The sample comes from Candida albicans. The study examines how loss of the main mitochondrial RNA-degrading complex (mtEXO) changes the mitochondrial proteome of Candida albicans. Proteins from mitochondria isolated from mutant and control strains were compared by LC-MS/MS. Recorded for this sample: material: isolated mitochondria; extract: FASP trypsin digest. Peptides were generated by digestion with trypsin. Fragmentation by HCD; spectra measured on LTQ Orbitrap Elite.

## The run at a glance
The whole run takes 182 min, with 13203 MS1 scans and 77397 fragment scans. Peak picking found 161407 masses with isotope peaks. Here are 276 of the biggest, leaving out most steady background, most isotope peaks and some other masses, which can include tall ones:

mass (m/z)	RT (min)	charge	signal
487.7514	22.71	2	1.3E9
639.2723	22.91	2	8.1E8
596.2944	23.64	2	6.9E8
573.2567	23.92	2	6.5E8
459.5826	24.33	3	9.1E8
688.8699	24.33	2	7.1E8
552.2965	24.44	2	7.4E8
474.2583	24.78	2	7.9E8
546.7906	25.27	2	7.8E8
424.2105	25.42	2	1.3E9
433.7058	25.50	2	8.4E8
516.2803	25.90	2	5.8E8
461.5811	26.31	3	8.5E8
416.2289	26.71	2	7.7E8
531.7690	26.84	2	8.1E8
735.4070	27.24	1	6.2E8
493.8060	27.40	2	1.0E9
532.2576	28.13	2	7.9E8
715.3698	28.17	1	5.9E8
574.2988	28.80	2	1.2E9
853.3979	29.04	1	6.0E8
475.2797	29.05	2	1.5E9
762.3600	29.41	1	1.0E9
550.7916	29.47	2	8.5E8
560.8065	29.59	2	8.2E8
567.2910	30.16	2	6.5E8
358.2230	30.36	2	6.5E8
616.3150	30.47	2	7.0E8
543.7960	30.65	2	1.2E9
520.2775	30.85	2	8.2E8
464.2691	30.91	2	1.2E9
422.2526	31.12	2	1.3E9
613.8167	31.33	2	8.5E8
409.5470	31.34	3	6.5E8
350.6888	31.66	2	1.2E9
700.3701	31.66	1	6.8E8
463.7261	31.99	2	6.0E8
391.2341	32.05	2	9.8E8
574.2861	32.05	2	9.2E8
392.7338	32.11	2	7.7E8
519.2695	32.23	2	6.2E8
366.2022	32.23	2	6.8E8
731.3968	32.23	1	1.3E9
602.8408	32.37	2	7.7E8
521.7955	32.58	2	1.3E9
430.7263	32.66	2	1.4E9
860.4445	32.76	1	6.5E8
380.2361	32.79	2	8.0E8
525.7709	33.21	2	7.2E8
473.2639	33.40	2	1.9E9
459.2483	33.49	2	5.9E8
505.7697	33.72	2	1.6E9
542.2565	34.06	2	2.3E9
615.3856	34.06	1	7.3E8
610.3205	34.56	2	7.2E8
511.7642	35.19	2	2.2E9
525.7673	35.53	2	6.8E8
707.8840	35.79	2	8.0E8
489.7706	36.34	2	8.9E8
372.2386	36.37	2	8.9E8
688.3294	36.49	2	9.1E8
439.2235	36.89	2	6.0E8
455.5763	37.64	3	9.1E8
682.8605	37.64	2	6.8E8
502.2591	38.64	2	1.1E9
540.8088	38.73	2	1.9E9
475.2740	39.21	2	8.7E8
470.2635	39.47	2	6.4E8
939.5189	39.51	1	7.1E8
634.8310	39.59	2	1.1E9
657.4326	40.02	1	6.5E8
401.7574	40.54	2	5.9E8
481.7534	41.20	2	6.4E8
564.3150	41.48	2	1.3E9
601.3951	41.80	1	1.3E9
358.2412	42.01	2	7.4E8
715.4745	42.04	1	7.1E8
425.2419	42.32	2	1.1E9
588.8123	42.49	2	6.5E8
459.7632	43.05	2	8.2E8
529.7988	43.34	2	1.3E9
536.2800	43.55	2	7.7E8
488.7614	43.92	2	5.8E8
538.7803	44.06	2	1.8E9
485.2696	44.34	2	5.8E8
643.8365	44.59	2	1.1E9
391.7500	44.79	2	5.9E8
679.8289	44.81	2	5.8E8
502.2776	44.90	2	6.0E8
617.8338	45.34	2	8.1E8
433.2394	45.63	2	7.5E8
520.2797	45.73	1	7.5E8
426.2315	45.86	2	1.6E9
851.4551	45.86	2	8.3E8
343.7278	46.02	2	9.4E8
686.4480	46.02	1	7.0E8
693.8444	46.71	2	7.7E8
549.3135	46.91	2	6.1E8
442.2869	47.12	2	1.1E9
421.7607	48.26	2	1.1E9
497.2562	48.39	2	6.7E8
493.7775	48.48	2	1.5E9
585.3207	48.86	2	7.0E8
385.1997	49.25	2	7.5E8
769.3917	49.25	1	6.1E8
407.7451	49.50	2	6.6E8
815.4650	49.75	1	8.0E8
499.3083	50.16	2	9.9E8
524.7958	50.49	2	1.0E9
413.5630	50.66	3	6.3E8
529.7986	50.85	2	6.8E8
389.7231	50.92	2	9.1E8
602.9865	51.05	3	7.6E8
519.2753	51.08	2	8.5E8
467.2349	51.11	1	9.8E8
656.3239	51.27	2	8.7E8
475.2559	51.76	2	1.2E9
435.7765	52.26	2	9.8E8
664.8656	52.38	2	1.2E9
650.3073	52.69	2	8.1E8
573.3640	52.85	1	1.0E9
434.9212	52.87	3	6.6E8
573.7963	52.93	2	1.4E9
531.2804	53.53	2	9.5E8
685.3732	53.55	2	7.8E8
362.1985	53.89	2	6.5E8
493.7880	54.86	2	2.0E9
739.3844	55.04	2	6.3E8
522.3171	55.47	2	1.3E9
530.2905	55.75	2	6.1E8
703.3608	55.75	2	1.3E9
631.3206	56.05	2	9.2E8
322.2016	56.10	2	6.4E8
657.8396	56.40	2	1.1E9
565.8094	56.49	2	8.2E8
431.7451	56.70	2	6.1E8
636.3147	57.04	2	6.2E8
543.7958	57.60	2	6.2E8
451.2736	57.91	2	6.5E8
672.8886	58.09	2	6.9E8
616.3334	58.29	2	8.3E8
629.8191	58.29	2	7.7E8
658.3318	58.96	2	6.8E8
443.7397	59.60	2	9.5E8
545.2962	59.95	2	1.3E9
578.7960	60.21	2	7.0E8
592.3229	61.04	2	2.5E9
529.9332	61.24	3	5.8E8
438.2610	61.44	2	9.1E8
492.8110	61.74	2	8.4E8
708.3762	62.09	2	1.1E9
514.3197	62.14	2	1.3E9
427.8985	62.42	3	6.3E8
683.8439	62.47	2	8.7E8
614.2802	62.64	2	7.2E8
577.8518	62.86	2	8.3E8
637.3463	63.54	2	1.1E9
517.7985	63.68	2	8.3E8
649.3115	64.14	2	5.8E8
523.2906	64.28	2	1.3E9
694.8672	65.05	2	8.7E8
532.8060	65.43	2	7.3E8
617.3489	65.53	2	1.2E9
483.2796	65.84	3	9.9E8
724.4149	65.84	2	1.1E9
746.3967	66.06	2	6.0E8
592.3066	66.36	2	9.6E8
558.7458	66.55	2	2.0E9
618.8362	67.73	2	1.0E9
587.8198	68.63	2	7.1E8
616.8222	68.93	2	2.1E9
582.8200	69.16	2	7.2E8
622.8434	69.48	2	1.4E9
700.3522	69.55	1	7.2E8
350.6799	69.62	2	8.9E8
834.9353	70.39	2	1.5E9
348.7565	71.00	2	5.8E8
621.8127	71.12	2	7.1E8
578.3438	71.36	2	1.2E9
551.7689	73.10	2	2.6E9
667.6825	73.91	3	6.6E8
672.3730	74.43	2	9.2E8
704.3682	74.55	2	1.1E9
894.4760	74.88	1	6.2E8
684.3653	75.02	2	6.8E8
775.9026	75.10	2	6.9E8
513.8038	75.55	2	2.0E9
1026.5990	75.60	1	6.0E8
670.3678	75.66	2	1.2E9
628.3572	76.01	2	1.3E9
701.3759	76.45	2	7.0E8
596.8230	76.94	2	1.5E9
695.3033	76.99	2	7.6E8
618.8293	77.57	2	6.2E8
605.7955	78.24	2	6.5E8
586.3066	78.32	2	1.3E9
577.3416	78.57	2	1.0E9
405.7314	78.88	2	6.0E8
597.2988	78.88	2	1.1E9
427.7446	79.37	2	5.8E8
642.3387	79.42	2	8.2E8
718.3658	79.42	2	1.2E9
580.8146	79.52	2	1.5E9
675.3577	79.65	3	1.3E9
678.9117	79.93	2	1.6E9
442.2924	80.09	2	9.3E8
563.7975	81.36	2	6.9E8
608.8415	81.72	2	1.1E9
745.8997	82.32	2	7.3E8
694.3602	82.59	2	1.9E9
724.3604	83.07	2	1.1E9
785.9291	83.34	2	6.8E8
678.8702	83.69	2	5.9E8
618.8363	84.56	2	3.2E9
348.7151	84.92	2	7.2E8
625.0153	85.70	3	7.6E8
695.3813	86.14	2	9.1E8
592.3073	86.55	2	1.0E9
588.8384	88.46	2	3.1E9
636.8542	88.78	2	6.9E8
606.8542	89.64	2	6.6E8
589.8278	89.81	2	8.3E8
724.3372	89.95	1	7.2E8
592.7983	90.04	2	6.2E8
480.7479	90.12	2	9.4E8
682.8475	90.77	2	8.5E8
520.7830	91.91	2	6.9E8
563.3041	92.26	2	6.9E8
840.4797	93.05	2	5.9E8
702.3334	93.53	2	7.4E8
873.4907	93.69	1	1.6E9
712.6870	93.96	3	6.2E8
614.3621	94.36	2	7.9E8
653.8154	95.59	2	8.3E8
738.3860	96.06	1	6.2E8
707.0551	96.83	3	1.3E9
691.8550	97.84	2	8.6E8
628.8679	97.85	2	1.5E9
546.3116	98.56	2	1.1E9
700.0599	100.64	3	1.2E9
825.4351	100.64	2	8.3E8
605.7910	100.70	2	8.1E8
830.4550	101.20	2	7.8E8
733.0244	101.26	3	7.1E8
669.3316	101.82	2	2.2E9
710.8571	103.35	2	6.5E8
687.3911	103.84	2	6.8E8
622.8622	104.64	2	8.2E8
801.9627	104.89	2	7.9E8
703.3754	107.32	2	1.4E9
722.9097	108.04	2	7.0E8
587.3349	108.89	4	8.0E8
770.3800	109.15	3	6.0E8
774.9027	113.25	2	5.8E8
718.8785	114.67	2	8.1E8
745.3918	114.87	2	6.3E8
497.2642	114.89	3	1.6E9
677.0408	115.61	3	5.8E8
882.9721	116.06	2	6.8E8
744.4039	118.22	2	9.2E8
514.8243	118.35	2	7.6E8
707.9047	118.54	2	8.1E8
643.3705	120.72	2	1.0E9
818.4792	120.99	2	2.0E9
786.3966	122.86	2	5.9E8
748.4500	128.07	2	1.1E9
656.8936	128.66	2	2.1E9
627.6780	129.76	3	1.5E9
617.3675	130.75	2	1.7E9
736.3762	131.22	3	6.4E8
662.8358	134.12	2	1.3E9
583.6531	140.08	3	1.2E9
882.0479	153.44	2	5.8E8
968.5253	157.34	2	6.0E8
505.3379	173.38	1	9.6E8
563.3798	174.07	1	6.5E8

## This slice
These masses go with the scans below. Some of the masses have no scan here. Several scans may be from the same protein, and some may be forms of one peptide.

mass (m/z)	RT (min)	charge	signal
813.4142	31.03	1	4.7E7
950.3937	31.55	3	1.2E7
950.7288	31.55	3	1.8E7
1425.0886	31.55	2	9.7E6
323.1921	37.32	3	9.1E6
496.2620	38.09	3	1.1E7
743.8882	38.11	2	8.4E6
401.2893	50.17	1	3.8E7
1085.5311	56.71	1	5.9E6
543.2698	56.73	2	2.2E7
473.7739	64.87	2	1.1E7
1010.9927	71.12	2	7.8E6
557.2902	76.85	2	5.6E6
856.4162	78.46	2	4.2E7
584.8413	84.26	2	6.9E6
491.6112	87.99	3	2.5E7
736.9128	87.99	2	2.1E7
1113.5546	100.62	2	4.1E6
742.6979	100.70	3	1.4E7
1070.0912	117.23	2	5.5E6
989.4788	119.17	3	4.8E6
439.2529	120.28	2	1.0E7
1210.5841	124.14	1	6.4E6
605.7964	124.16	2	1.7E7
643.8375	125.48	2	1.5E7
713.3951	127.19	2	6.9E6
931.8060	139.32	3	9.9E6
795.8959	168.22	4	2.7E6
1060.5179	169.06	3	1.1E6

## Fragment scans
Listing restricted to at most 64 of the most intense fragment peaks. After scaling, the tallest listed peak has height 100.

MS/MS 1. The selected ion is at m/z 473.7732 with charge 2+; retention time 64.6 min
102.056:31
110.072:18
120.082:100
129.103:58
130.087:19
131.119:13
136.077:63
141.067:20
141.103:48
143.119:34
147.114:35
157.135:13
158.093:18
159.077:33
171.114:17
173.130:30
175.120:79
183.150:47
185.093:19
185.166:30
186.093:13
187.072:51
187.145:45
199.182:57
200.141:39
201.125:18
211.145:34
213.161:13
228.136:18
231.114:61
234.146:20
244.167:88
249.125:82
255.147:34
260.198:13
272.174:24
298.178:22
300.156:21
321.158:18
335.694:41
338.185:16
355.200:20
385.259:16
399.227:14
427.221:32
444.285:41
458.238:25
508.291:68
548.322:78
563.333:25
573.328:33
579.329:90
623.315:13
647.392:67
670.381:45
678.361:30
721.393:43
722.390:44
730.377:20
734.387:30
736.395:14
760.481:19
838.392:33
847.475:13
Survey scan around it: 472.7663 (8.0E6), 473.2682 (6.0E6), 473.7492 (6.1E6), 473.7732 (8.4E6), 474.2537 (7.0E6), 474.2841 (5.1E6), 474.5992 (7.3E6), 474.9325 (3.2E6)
Best candidate: GEIVYIPR
Estimated confidence: very strong, 99%
Not ruled out: none
Source protein: Uncharacterized protein (CAALFM_C102490CA, Q5AIB5)
Assigned peaks:
y1	175.120
y2	272.174
y3	385.259
y4	548.322
y5	647.392
y6	760.481
b2	187.072
b3	300.156
b4	399.227
y1-17	158.093
y2-17	255.147
a2	159.077
immonium E	102.056
immonium Y	136.077

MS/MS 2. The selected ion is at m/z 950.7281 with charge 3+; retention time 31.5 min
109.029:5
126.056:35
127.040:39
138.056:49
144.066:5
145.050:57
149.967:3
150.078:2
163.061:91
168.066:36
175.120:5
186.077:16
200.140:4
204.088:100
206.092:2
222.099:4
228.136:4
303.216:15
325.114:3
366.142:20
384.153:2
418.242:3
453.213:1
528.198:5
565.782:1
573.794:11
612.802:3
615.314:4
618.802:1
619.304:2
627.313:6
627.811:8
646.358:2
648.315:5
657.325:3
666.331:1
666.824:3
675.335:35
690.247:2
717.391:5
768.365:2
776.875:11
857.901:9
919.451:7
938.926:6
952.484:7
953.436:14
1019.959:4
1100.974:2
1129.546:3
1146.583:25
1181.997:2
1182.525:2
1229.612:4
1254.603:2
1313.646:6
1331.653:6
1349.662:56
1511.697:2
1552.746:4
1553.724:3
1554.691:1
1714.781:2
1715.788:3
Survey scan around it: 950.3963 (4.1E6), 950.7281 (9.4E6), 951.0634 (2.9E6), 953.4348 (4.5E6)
Best candidate: N(HexNAc2Hex8)ISDALDDKR at M+1
Estimated confidence: strong, 90%
Not ruled out: none
Source protein: Lysophospholipase (PLB3, A0A1D8PU17)
Assigned peaks:
y1	175.120
y2	303.216
y3	418.242
y5	646.358
y6	717.391
y8	919.451
b2	228.136
a2	200.140
HexNAc fragment	138.056
HexNAc fragment	144.066
HexNAc-2H2O	168.066
HexNAc-H2O	186.077
HexNAc	204.088
HexHexNAc	366.142
Hex2HexNAc	528.198
Y0^2	573.794
Y1^2	675.335
Y2^2	776.875
Y3^2	857.901
Y4^2	938.926
Y5^2	1019.959
Y0	1146.583
Y1	1349.662
Y2	1552.746
Y3	1714.781
Y3 13C	1715.788

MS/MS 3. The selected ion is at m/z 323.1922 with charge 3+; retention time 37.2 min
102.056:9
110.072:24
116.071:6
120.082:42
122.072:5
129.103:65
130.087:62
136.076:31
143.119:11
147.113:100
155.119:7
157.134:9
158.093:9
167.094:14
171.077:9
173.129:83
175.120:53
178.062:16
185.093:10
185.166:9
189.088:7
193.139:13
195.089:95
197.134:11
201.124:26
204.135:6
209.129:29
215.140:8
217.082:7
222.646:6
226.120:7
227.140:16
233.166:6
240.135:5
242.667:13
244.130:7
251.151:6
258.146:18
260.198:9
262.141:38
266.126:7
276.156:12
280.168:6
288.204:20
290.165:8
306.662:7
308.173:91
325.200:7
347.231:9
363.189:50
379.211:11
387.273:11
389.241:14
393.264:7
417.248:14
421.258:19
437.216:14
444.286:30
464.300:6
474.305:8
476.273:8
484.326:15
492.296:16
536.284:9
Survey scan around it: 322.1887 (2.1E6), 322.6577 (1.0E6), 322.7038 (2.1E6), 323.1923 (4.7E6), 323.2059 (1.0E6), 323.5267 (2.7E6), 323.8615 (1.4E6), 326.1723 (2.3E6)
Best candidate: GHLIAITDK
Estimated confidence: very strong, 99%
Not ruled out: none
Source protein: Uncharacterized protein (CAALFM_C102490CA, Q5AIB5)
Assigned peaks:
y1	147.113
y2	262.141
y3	363.189
y4	476.273
b2	195.089
b3	308.173
b4	421.258
b5	492.296
y1-18	129.103
y1-17	130.087
y2-18	244.130
b3-18	290.165
a2	167.094
a4	393.264
a5	464.300
internal TD-28	189.088
internal IT	215.140
internal TD	217.082
internal HL	251.151
immonium H	110.072

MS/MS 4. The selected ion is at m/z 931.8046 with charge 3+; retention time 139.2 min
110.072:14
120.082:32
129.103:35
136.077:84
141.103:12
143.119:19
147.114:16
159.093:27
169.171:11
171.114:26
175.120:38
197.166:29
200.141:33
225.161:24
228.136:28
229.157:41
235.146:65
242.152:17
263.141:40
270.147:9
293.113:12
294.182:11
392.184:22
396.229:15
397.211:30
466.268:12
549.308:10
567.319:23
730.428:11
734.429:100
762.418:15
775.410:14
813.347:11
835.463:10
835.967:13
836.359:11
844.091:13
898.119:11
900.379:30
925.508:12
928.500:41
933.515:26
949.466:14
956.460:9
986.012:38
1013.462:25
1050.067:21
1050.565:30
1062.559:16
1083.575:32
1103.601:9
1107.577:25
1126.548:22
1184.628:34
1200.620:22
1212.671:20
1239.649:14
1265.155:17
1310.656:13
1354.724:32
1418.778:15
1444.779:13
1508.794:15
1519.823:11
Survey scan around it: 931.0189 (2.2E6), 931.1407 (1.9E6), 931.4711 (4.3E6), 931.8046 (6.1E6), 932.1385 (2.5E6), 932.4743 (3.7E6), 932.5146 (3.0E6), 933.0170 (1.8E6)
Best candidate: VYEWDKDWSDVRPINLPFNIER at M+2
Estimated confidence: very strong, 99%
Not ruled out: none
Source protein: Uncharacterized protein (CAALFM_C102490CA, Q5AIB5)
Assigned peaks:
y1	175.120
y6	775.410
y10	1212.671
y12^2	734.429
y14^2	835.463
y15^2	928.500
y16^2	986.012
y17^2	1050.067
y18^2	1107.577
y19^2	1200.620
y21^3	898.119
b2	263.141
b3	392.184
y9-18^2	549.308
a2	235.146
internal IN-28	200.141
internal IN	228.136
internal YE	293.113
immonium F	120.082
immonium Y	136.077
immonium W	159.093
y14^2 13C	835.967
y17^2 13C	1050.565

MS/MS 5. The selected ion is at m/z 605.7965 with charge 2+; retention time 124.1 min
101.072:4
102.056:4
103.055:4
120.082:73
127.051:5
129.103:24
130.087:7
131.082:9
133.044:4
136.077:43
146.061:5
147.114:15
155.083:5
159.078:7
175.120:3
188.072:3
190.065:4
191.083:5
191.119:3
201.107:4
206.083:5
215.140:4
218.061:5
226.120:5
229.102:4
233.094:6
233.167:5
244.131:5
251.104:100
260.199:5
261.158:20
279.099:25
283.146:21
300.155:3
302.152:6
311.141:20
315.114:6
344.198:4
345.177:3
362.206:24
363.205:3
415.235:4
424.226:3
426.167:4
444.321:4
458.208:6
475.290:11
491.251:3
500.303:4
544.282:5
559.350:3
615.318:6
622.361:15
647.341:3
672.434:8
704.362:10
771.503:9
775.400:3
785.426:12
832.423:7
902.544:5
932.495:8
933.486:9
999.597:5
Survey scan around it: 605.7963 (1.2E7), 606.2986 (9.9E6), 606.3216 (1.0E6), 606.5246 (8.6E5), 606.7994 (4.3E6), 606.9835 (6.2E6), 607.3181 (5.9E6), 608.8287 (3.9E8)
Best candidate: DYFYFLTNK
Estimated confidence: very strong, 99%
Not ruled out: none
Source protein: Uncharacterized protein (CAALFM_C102490CA, Q5AIB5)
Assigned peaks:
y1	147.114
y2	261.158
y3	362.206
y4	475.290
y5	622.361
y6	785.426
y7	932.495
b2	279.099
b3	426.167
y1-18	129.103
y1-17	130.087
y2-17	244.131
y3-18	344.198
y3-17	345.177
a2	251.104
internal LT	215.140
internal YF-28	283.146
internal YF	311.141
internal YFL	424.226
internal FYF	458.208
immonium F	120.082
immonium Y	136.077

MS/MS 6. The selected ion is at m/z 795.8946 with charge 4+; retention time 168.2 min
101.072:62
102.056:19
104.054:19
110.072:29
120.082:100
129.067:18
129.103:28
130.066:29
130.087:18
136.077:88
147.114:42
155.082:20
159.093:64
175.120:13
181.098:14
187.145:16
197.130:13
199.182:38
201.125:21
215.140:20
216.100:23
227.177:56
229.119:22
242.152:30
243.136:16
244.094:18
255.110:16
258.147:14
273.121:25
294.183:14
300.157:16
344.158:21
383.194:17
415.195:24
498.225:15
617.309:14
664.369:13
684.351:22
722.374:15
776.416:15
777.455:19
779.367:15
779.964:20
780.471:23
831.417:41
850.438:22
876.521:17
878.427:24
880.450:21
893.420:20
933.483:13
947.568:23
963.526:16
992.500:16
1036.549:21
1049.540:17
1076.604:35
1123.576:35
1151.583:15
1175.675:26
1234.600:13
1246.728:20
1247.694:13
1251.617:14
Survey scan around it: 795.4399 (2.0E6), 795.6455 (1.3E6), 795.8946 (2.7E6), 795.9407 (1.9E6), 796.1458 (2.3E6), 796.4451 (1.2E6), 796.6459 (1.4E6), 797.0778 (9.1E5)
Best candidate: ALSHQFFPGLDDGGDALTWSTLQDVDVFK at M+1
Estimated confidence: strong, 90%
Not ruled out: none
Source protein: Lysophospholipase (PLB3, A0A1D8PU17)
Assigned peaks:
y1	147.114
y2	294.183
y3^2	197.130
y6	722.374
y7	850.438
y8	963.526
y10	1151.583
y13^2	776.416
b6	684.351
b7	831.417
b15^2	779.367
y1-18	129.103
y1-17	130.087
internal GDA	244.094
internal DAL	300.157
internal PGLD	383.194
internal PGLDD	498.225
immonium Q	101.072
immonium H	110.072
immonium F	120.082
immonium W	159.093

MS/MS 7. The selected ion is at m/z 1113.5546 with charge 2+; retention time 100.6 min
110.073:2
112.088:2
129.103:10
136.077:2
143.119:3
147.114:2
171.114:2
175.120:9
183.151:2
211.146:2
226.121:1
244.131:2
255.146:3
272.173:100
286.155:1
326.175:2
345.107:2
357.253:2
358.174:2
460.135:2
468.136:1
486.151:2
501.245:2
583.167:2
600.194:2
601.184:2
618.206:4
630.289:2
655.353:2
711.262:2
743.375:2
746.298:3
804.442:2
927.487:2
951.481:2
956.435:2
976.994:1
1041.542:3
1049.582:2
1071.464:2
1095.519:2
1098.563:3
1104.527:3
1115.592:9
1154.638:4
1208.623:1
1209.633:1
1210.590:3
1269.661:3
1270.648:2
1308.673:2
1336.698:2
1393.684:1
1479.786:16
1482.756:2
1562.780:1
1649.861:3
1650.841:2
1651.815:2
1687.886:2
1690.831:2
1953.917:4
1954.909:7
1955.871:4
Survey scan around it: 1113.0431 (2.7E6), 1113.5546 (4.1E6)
Best candidate: GTDDNDKPIDINALIENDPR at M+1
Estimated confidence: strong, 90%
Not ruled out: none
Source protein: Uncharacterized protein (CAALFM_C102490CA, Q5AIB5)
Assigned peaks:
y1	175.120
y2	272.173
y4	501.245
y5	630.289
y6	743.375
y8	927.487
y9	1041.542
y10	1154.638
y11	1269.661
y13	1479.786
y14^2	804.442
b6	618.206
b7	746.298
b9	956.435
b10	1071.464
b18	1953.917
y2-17	255.146
b5-17	486.151
b6-18	600.194
b6-17	601.184
p-17^2	1104.527
internal PI-28	183.151
internal PI	211.146
internal DK	244.131
internal PID	326.175
internal DDN	345.107
internal NDK	358.174
internal DDND	460.135
immonium R-17	112.088
b18 13C	1954.909

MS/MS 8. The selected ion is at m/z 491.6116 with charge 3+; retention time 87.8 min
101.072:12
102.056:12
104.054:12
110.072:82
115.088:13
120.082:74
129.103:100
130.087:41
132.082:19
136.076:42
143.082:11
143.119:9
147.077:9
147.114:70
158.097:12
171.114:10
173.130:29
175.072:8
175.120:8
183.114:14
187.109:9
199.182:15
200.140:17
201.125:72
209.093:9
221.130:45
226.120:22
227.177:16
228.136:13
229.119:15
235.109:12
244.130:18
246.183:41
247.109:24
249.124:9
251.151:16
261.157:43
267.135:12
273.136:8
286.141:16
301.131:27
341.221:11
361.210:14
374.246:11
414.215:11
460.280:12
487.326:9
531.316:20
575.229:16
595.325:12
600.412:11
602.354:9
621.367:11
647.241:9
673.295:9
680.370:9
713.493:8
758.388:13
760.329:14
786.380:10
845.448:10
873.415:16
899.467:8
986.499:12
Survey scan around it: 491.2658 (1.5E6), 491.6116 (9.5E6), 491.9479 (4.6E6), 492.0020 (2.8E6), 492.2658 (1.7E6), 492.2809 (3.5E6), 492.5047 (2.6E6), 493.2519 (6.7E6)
Best candidate: ISSGDYHLLLLNK
Estimated confidence: very strong, 99%
Not ruled out: none
Source protein: Uncharacterized protein (CAALFM_C102490CA, Q5AIB5)
Assigned peaks:
y1	147.114
y2	261.157
y3	374.246
y4	487.326
y5	600.412
y6	713.493
y12^2	680.370
b2	201.125
b7	760.329
b8	873.415
b9	986.499
y1-18	129.103
y1-17	130.087
y2-17	244.130
b2-18	183.114
a2	173.130
internal LLN	341.221
internal YHL	414.215
immonium H	110.072
immonium Y	136.076

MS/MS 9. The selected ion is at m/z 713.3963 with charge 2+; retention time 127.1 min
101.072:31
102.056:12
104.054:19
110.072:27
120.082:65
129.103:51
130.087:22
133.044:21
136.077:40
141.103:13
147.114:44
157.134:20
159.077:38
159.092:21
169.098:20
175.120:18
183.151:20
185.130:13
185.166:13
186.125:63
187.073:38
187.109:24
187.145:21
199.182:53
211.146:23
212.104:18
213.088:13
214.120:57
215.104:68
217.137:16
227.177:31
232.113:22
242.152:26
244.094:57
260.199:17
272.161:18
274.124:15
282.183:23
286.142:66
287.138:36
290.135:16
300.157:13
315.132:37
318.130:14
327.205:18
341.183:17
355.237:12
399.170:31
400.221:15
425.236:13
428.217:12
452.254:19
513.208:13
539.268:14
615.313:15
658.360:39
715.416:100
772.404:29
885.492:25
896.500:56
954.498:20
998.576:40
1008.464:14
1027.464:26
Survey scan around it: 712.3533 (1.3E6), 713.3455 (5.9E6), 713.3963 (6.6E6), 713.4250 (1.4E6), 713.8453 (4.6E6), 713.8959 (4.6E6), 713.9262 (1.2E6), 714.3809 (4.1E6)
Best candidate: GEGAILINPWDIK
Estimated confidence: very strong, 99%
Not ruled out: none
Source protein: Trehalose 6-phosphate synthase/phosphatase complex subunit (TPS3, A0A1D8PIS4)
Assigned peaks:
y1	147.114
y2	260.199
y5	658.360
y6	772.404
y7	885.492
y8	998.576
b2	187.073
b3	244.094
b4	315.132
b5	428.217
y1-18	129.103
y1-17	130.087
a2	159.077
a4	287.138
a5	400.221
internal GAI	242.152
internal GAIL	355.237
internal PWD	399.170
immonium E	102.056
immonium W	159.092

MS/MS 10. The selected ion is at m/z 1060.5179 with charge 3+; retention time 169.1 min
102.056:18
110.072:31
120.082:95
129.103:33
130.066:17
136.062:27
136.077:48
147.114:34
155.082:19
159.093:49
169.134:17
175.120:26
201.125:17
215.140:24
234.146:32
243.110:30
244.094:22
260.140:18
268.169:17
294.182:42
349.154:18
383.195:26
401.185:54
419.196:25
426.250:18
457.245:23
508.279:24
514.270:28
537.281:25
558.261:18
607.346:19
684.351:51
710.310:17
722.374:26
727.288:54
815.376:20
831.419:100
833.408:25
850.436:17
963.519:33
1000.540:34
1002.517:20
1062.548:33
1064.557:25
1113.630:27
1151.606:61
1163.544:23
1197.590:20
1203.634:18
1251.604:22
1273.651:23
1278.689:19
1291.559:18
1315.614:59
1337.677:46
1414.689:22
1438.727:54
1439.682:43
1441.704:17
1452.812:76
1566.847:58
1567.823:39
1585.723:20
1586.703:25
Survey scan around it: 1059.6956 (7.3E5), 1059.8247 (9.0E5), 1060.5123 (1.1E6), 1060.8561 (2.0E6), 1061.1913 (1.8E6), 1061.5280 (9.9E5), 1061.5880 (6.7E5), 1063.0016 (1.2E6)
Best candidate: ALSHQFFPGLDDGGDALTWSTLQDVDVFK
Estimated confidence: very strong, 99%
Not ruled out: none
Source protein: Lysophospholipase (PLB3, A0A1D8PU17)
Assigned peaks:
y1	147.114
y2	294.182
y4	508.279
y5	607.346
y6	722.374
y7	850.436
y8	963.519
y9	1064.557
y10	1151.606
y11	1337.677
y12	1438.727
b5	537.281
b6	684.351
b7	831.419
y1-18	129.103
y7-17	833.408
b5-18^2	260.140
internal GDA	244.094
internal PGL	268.169
internal PGLD	383.195
immonium H	110.072
immonium F	120.082
immonium W	159.093

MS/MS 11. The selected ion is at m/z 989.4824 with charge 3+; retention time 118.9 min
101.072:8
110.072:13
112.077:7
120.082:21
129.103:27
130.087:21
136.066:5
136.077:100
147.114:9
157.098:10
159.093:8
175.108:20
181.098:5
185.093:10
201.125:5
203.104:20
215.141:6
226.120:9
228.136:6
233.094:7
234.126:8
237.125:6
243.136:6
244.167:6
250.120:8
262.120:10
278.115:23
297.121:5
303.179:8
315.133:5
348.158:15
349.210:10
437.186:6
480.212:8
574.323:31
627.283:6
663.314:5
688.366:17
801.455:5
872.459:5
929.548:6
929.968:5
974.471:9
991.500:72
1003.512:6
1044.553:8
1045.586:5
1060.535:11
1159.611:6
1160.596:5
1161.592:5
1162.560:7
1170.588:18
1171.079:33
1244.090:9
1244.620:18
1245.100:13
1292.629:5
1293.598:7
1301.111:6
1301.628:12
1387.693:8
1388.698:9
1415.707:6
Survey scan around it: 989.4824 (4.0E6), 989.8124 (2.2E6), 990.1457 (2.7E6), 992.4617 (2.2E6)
Best candidate: TTYNFGYNFDDLKDLDDKINPQTTK
Estimated confidence: very strong, 99%
Not ruled out: none
Source protein: Uncharacterized protein (CAALFM_C102490CA, Q5AIB5)
Assigned peaks:
y1	147.114
y3	349.210
y3^2	175.108
y5	574.323
y6	688.366
y7	801.455
y8	929.548
y10	1159.611
y12	1387.693
y15^2	872.459
y16^2	929.968
y17^2	1003.512
y18^2	1060.535
y20^2	1170.588
b2	203.104
b4	480.212
b5	627.283
y1-18	129.103
y1-17	130.087
y20-18^2	1161.592
y22-17^2	1292.629
b2-18	185.093
b3-18	348.158
internal PQ	226.120
internal IN	228.136
internal NF-28	234.126
internal YN-28	250.120
internal NF	262.120
internal YN	278.115
immonium Q	101.072
immonium F	120.082
immonium Y	136.077
y12 13C	1388.698

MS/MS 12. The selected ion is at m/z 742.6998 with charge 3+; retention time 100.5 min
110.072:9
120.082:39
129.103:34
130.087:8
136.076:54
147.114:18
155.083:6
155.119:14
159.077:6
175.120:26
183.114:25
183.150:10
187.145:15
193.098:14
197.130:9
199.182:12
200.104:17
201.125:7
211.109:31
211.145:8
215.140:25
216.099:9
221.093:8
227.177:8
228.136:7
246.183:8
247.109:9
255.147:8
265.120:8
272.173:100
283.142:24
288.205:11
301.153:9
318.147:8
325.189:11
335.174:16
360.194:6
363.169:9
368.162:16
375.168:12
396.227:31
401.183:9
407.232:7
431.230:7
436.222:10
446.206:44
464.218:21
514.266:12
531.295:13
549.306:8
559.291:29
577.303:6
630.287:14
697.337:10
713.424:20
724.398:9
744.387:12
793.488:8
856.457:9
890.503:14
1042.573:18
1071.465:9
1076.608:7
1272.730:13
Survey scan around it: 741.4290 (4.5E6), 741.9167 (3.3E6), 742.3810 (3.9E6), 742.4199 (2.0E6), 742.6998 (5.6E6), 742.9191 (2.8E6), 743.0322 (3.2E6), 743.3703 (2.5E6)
Best candidate: GTDDNDKPIDINALIENDPR at M+1
Estimated confidence: strong, 90%
Not ruled out: none
Source protein: Uncharacterized protein (CAALFM_C102490CA, Q5AIB5)
Assigned peaks:
y1	175.120
y2	272.173
y5	630.287
y7	856.457
b2	159.077
b10	1071.465
y2-17	255.147

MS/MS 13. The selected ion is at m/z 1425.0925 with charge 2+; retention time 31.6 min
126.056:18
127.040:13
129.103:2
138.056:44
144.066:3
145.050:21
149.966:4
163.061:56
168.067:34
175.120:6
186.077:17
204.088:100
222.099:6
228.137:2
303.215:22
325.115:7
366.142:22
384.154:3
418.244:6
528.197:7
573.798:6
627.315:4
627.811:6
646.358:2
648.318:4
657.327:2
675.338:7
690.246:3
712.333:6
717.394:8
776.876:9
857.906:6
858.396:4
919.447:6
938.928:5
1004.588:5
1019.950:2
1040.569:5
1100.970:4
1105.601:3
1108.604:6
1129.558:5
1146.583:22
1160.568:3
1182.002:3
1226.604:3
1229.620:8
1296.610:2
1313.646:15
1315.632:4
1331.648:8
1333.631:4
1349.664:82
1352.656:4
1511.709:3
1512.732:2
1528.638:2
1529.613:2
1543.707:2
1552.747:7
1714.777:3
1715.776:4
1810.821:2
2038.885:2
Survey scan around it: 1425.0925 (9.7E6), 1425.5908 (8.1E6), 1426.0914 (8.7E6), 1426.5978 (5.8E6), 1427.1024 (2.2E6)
Best candidate: NISDALDDKR carrying about 1703 Da of N-glycan of unsettled composition
Estimated confidence: strong, 90%
Not ruled out: none
Source protein: Lysophospholipase (PLB3, A0A1D8PU17)
Assigned peaks:
y1	175.120
y2	303.215
y3	418.244
y5	646.358
y6	717.394
y8	919.447
b2	228.137
HexNAc fragment	138.056
HexNAc fragment	144.066
HexNAc-2H2O	168.067
HexNAc-H2O	186.077
HexNAc	204.088
HexHexNAc	366.142
Hex2HexNAc	528.197
Y0^2	573.798
Y1^2	675.338
Y2^2	776.876
Y3^2	857.906
Y4^2	938.928
Y5^2	1019.950
Y0	1146.583
Y1	1349.664
Y2	1552.747
Y5	2038.885

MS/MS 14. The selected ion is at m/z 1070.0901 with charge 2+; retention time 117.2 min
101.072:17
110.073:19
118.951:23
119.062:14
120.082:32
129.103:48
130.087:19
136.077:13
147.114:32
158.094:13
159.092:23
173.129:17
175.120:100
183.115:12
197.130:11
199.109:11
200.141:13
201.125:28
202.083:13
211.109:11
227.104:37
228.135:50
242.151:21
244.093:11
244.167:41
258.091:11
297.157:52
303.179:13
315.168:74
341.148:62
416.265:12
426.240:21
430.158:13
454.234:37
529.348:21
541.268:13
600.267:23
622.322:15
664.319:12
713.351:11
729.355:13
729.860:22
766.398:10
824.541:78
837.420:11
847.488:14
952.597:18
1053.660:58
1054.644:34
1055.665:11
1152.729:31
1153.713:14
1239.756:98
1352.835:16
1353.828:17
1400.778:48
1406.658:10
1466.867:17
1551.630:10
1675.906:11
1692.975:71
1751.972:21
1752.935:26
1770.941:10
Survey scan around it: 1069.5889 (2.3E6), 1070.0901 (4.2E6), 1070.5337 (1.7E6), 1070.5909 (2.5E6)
Best candidate: INSMPENISVTQPVVLLQR at M+1
Estimated confidence: very strong, 99%
Not ruled out: none
Source protein: Trehalose 6-phosphate synthase/phosphatase complex subunit (TPS3, A0A1D8PIS4)
Assigned peaks:
y1	175.120
y2	303.179
y3	416.265
y4	529.348
y7	824.541
y8	952.597
y11	1239.756
y12	1352.835
y13	1466.867
y15	1692.975
b2	228.135
b3	315.168
y1-17	158.094
b2-17	211.109
b3-18	297.157
a2	200.141
internal IS-28	173.129
internal IS-18	183.115
internal PV	197.130
internal PE-28	199.109
internal IS	201.125
internal NS	202.083
internal PE	227.104
internal LQ	242.151
internal EN	244.093
internal PEN	341.148
internal VTQP	426.240
internal PENI	454.234
internal PENIS	541.268
immonium Q	101.072
y12 13C	1353.828

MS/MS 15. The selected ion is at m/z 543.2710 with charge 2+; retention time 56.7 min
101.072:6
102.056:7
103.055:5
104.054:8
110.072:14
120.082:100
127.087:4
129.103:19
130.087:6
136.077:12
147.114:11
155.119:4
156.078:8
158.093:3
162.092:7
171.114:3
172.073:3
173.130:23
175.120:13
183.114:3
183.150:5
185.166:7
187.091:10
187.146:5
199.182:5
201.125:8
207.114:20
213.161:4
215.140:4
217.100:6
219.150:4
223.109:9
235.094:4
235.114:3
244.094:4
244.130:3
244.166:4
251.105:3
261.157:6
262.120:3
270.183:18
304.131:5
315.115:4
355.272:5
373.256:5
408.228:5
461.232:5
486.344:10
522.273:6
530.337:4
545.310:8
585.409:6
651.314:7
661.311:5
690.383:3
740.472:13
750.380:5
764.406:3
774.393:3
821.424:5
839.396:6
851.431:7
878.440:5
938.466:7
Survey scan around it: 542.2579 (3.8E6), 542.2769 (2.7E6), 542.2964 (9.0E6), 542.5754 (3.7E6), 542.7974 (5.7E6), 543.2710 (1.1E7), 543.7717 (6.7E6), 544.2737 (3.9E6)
Best candidate: FSSIENFNK
Estimated confidence: very strong, 99%
Not ruled out: none
Source protein: Uncharacterized protein (CAALFM_C102490CA, Q5AIB5)
Assigned peaks:
y1	147.114
y2	261.157
y3	408.228
y4	522.273
y5	651.314
y6	764.406
y7	851.431
y8	938.466
y1-18	129.103
y1-17	130.087
y2-17	244.130
b2-18	217.100
b3-18	304.131
a2	207.114
immonium E	102.056
immonium F	120.082

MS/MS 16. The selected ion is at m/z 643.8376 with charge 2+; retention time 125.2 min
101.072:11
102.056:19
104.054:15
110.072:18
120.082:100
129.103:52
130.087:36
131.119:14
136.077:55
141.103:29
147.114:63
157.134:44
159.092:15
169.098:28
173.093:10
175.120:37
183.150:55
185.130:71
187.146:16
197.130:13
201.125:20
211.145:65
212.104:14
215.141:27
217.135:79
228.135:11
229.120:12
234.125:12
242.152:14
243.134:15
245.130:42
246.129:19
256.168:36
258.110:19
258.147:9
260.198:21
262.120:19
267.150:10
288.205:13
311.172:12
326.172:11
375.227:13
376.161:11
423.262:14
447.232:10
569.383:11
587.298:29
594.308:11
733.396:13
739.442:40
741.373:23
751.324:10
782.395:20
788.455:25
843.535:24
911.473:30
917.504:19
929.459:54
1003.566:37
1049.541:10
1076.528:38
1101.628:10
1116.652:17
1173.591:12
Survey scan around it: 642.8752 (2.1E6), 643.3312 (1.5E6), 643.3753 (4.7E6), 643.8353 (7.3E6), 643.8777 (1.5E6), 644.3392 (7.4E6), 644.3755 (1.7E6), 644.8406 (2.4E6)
Best candidate: IPFFNNMYLK
Estimated confidence: very strong, 99%
Not ruled out: none
Source protein: Uncharacterized protein (CAALFM_C102490CA, Q5AIB5)
Assigned peaks:
y1	147.114
y2	260.198
y3	423.262
y6	782.395
y7	929.459
y8	1076.528
y9	1173.591
y9^2	587.298
b2	211.145
y1-18	129.103
y1-17	130.087
a2	183.150
internal FNN	376.161
internal PFFNNM	751.324
immonium M	104.054
immonium F	120.082
immonium Y	136.077
Further peaks fit a co-eluting peptide: IAALESAGVVVEK/2 at m/z 643.37, with b2 185.130, b3 256.168, y3 375.227, y8 788.455, y9 917.504, y11 1101.628

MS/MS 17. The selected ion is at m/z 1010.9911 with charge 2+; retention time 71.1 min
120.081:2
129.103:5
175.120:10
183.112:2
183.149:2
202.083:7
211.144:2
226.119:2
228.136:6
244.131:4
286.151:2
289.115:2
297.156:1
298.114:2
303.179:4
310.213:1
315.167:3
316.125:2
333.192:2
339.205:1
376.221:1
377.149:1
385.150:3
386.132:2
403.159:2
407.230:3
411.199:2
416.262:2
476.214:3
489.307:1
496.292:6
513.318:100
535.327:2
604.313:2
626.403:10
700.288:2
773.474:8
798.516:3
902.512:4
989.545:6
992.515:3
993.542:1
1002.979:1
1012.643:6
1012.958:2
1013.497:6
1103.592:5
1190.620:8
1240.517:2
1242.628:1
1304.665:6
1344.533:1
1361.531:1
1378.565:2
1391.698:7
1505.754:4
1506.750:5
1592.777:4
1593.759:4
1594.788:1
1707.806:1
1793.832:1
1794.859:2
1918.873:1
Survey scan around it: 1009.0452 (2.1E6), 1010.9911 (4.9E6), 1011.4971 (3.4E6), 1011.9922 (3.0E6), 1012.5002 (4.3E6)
Best candidate: INSNSNSNSNSEFIPLQR
Estimated confidence: very strong, 99%
Not ruled out: none
Source protein: Uncharacterized protein (CAALFM_C102490CA, Q5AIB5)
Assigned peaks:
y1	175.120
y2	303.179
y3	416.262
y4	513.318
y5	626.403
y6	773.474
y7	902.512
y8	989.545
y9	1103.592
y10	1190.620
y11	1304.665
y12	1391.698
y13	1505.754
y14	1592.777
y16	1793.832
b2	228.136
b3	315.167
y2-17	286.151
y4-17	496.292
b3-18	297.156
b4-18	411.199
b7-17	700.288
b13-17	1378.565
internal IP-28	183.149
internal NS	202.083
internal IP	211.144
internal SNS	289.115
internal NSN-18	298.114
internal NSN	316.125
internal PLQ	339.205
internal NSNS	403.159
immonium F	120.081
y13 13C	1506.750

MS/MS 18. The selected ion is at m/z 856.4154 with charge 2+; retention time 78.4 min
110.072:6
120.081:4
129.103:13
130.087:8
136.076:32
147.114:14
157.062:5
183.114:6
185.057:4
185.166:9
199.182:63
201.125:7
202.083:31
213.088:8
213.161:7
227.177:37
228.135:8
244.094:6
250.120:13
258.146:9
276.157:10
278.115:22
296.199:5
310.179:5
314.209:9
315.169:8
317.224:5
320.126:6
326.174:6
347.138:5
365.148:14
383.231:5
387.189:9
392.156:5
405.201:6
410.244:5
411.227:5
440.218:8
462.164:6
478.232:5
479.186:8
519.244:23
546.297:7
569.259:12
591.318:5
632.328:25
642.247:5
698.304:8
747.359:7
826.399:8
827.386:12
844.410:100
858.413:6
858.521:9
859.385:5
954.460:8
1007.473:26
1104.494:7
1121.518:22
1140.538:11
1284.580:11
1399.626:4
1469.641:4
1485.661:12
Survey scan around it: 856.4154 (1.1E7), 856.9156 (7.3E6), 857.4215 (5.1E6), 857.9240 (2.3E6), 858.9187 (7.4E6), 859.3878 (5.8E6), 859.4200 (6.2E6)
Best candidate: LLSNYNYPDLNEEK
Estimated confidence: very strong, 99%
Not ruled out: none
Source protein: Uncharacterized protein (CAALFM_C102490CA, Q5AIB5)
Assigned peaks:
y1	147.114
y2	276.157
y3	405.201
y4	519.244
y5	632.328
y6	747.359
y7	844.410
y8	1007.473
y9	1121.518
y10	1284.580
y12	1485.661
b2	227.177
b3	314.209
b5	591.318
y1-18	129.103
y1-17	130.087
y2-18	258.146
y3-18	387.189
y7-18	826.399
y7-17	827.386
y9-17	1104.494
b3-18	296.199
b4-18	410.244
b4-17	411.227
a2	199.182
internal LS-18	183.114
internal LS	201.125
internal SN	202.083
internal PD	213.088
internal LN	228.135
internal NE	244.094
internal NY-28	250.120
internal NY	278.115
internal LSN	315.169
internal PDL	326.174
internal SNY-18	347.138
internal SNY	365.148
internal NYN	392.156
internal PDLN	440.218
internal LSNY	478.232
internal PDLNE	569.259
internal PDLNEE	698.304
immonium Y	136.076

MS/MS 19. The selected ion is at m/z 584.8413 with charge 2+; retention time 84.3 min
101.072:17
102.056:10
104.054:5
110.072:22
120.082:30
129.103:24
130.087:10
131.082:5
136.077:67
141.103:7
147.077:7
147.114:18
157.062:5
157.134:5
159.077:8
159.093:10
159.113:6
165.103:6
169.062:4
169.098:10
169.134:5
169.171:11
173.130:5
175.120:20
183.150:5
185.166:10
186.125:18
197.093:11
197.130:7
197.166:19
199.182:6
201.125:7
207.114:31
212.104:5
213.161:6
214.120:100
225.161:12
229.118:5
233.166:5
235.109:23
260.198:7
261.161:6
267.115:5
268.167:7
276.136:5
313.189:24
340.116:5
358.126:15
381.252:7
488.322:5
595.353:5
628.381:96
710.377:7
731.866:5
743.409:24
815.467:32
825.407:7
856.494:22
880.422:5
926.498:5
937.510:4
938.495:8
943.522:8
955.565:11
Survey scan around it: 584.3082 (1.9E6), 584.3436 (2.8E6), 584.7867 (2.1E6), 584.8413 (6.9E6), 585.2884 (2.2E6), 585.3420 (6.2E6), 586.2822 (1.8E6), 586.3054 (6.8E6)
Best candidate: VNVIDPSGLVR
Estimated confidence: strong, 90%
Not ruled out: none
Source protein: Trehalose 6-phosphate synthase/phosphatase complex subunit (TPS3, A0A1D8PIS4)
Assigned peaks:
y1	175.120
y6	628.381
y7	743.409
y8	856.494
y9	955.565
b2	214.120
b3	313.189
b2-17	197.093
a2	186.125

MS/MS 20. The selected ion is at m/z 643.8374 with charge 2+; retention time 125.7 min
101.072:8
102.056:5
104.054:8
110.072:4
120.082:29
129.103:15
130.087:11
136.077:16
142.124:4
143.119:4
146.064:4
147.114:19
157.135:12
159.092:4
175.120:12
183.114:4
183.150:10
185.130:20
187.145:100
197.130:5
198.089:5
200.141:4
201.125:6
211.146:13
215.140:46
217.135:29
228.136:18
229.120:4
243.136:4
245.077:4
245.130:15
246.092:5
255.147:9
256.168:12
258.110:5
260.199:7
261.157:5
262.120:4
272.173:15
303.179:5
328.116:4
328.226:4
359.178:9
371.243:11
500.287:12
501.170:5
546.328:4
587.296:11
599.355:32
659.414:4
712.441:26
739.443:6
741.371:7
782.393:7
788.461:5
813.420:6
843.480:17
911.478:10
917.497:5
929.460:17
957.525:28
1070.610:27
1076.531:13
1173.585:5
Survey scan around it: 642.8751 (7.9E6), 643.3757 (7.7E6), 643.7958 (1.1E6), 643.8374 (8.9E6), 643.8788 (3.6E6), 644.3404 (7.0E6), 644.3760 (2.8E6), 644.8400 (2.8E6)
Same precursor as scan 16. The peaks in common include that scan's b2, y1, y2, y6, y7, y8, y9 and y9^2.
Best candidate: IPFFNNMYLK
Estimated confidence: very strong, 99%
Not ruled out: none
Source protein: Uncharacterized protein (CAALFM_C102490CA, Q5AIB5)
Assigned peaks:
y1	147.114
y2	260.199
y6	782.393
y7	929.460
y8	1076.531
y9	1173.585
y9^2	587.296
b2	211.146
y1-18	129.103
y1-17	130.087
a2	183.150
immonium M	104.054
immonium F	120.082
immonium Y	136.077
Further peaks fit a co-eluting peptide: TILNMIVEVPR/2 at m/z 642.87, with y1 175.120, b2 215.140, y2 272.173, b3 328.226, y3 371.243, y4 500.287, y5 599.355, y6 712.441, y7 843.480, y8 957.525, y9 1070.610

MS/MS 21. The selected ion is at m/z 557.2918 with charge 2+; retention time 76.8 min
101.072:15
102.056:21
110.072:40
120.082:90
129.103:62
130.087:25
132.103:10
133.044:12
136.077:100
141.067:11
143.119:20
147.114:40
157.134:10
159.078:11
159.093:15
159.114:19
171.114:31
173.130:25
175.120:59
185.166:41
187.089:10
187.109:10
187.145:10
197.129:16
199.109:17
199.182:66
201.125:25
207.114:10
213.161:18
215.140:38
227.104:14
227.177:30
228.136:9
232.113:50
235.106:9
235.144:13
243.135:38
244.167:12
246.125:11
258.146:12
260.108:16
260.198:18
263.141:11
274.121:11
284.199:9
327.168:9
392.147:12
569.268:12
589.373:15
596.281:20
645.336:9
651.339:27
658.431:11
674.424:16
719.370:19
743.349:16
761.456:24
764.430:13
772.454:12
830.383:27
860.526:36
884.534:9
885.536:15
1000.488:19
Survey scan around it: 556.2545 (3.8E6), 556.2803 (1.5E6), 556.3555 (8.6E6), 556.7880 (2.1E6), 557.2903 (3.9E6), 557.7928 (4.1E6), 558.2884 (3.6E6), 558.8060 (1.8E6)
Best candidate: IGLSFSGGGYR
Estimated confidence: very strong, 99%
Not ruled out: none
Source protein: Lysophospholipase (PLB3, A0A1D8PU17)
Assigned peaks:
y1	175.120
y6	596.281
y7	743.349
y8	830.383
y10	1000.488
b2	171.114
b3	284.199
b8	719.370
a2	143.119
internal GLS	258.146
immonium F	120.082
immonium Y	136.077

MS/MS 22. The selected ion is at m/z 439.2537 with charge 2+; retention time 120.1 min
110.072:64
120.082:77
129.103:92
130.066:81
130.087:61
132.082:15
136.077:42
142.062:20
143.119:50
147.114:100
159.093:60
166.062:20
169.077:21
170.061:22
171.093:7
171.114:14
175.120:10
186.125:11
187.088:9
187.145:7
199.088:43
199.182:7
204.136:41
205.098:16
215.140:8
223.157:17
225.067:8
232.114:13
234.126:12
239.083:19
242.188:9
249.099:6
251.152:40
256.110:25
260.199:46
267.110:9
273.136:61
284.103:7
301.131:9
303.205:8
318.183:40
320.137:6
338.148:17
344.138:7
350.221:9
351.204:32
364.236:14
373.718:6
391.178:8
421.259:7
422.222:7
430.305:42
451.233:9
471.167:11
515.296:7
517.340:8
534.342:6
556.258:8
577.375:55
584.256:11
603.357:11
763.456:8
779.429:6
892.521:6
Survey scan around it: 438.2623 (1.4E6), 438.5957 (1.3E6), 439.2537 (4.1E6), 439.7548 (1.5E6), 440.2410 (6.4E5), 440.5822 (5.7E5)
Best candidate: NWFGLLK
Estimated confidence: very strong, 99%
Not ruled out: none
Source protein: Uncharacterized protein (CAALFM_C102490CA, Q5AIB5)
Assigned peaks:
y1	147.114
y2	260.199
y4	430.305
y5	577.375
y6	763.456
b2	301.131
y1-18	129.103
y1-17	130.087
y2-18	242.188
y6-17^2	373.718
b2-17	284.103
a2	273.136
internal FGL	318.183
internal WFG	391.178
immonium F	120.082
immonium W	159.093

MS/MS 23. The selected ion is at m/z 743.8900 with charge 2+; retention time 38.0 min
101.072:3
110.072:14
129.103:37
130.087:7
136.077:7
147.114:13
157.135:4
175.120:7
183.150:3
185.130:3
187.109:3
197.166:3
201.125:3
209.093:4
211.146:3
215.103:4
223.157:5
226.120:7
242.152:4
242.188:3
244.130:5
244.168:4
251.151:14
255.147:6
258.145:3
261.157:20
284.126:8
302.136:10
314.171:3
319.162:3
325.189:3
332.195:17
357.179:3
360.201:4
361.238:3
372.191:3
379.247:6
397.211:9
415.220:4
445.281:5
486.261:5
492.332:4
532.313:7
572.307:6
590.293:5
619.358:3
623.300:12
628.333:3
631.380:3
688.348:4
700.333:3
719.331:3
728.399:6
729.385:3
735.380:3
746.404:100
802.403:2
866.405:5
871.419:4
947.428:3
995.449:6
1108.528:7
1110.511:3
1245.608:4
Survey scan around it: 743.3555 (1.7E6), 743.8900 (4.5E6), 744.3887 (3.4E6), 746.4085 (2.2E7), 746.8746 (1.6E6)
Best candidate: KLHLEFESNQNK
Estimated confidence: very strong, 99%
Not ruled out: none
Source protein: Uncharacterized protein (CAALFM_C102490CA, Q5AIB5)
Assigned peaks:
y1	147.114
y2	261.157
y5	590.293
y6	719.331
y7	866.405
y8	995.449
y9	1108.528
y10^2	623.300
b2	242.188
b3	379.247
b4	492.332
y1-18	129.103
y1-17	130.087
y2-17	244.130
y3-17	372.191
b3-18	361.238
p-17^2	735.380
immonium Q	101.072
immonium H	110.072

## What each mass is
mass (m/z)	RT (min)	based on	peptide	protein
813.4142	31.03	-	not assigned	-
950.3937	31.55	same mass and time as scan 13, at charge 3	NISDALDDKR, glycosylated (about 1703 Da of glycan, composition uncertain)	PLB3
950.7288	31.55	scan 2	N(HexNAc2Hex8)ISDALDDKR at M+1	PLB3
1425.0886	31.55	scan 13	NISDALDDKR with an N-glycan of about 1703 Da, composition not settled	PLB3
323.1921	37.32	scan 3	GHLIAITDK	Uncharacterized protein (Q5AIB5)
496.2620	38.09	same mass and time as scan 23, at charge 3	KLHLEFESNQNK	Uncharacterized protein (Q5AIB5)
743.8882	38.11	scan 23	KLHLEFESNQNK	Uncharacterized protein (Q5AIB5)
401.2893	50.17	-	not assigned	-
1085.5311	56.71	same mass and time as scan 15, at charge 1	FSSIENFNK	Uncharacterized protein (Q5AIB5)
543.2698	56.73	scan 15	FSSIENFNK	Uncharacterized protein (Q5AIB5)
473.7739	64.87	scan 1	GEIVYIPR	Uncharacterized protein (Q5AIB5)
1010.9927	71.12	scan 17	INSNSNSNSNSEFIPLQR	Uncharacterized protein (Q5AIB5)
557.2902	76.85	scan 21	IGLSFSGGGYR	PLB3
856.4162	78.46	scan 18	LLSNYNYPDLNEEK	Uncharacterized protein (Q5AIB5)
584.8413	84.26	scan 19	VNVIDPSGLVR	TPS3
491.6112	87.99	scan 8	ISSGDYHLLLLNK	Uncharacterized protein (Q5AIB5)
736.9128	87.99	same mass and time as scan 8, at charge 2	ISSGDYHLLLLNK	Uncharacterized protein (Q5AIB5)
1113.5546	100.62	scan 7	GTDDNDKPIDINALIENDPR at M+1	Uncharacterized protein (Q5AIB5)
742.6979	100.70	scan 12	GTDDNDKPIDINALIENDPR at M+1	Uncharacterized protein (Q5AIB5)
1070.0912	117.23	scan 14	INSMPENISVTQPVVLLQR at M+1	TPS3
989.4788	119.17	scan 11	TTYNFGYNFDDLKDLDDKINPQTTK	Uncharacterized protein (Q5AIB5)
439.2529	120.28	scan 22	NWFGLLK	Uncharacterized protein (Q5AIB5)
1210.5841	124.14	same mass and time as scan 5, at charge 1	DYFYFLTNK	Uncharacterized protein (Q5AIB5)
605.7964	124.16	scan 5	DYFYFLTNK	Uncharacterized protein (Q5AIB5)
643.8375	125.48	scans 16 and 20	IPFFNNMYLK	Uncharacterized protein (Q5AIB5)
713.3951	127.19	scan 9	GEGAILINPWDIK	TPS3
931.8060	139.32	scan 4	VYEWDKDWSDVRPINLPFNIER at M+2	Uncharacterized protein (Q5AIB5)
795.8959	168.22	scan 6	ALSHQFFPGLDDGGDALTWSTLQDVDVFK at M+1	PLB3
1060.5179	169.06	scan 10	ALSHQFFPGLDDGGDALTWSTLQDVDVFK	PLB3

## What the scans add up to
- Scans 1, 3, 4, 5, 7, 8, 11, 12, 15, 16, 17, 18, 20, 22 and 23: 13 peptides of Uncharacterized protein (CAALFM_C102490CA, Q5AIB5). These scans cover residues 35-43, 46-70, 85-104, 121-132, 173-186, 240-249, 256-264, 267-288, 294-310, 313-330, 332-338 and 353-365 of its 673 residues.
- Scans 2, 6, 10, 13 and 21: 3 peptides of Lysophospholipase (PLB3, A0A1D8PU17). These scans cover residues 94-104, 192-201 and 216-244 of its 632 residues.
- Scans 9, 14 and 19: 3 peptides of Trehalose 6-phosphate synthase/phosphatase complex subunit (TPS3, A0A1D8PIS4). These scans cover residues 556-574, 634-646 and 749-759 of its 1007 residues.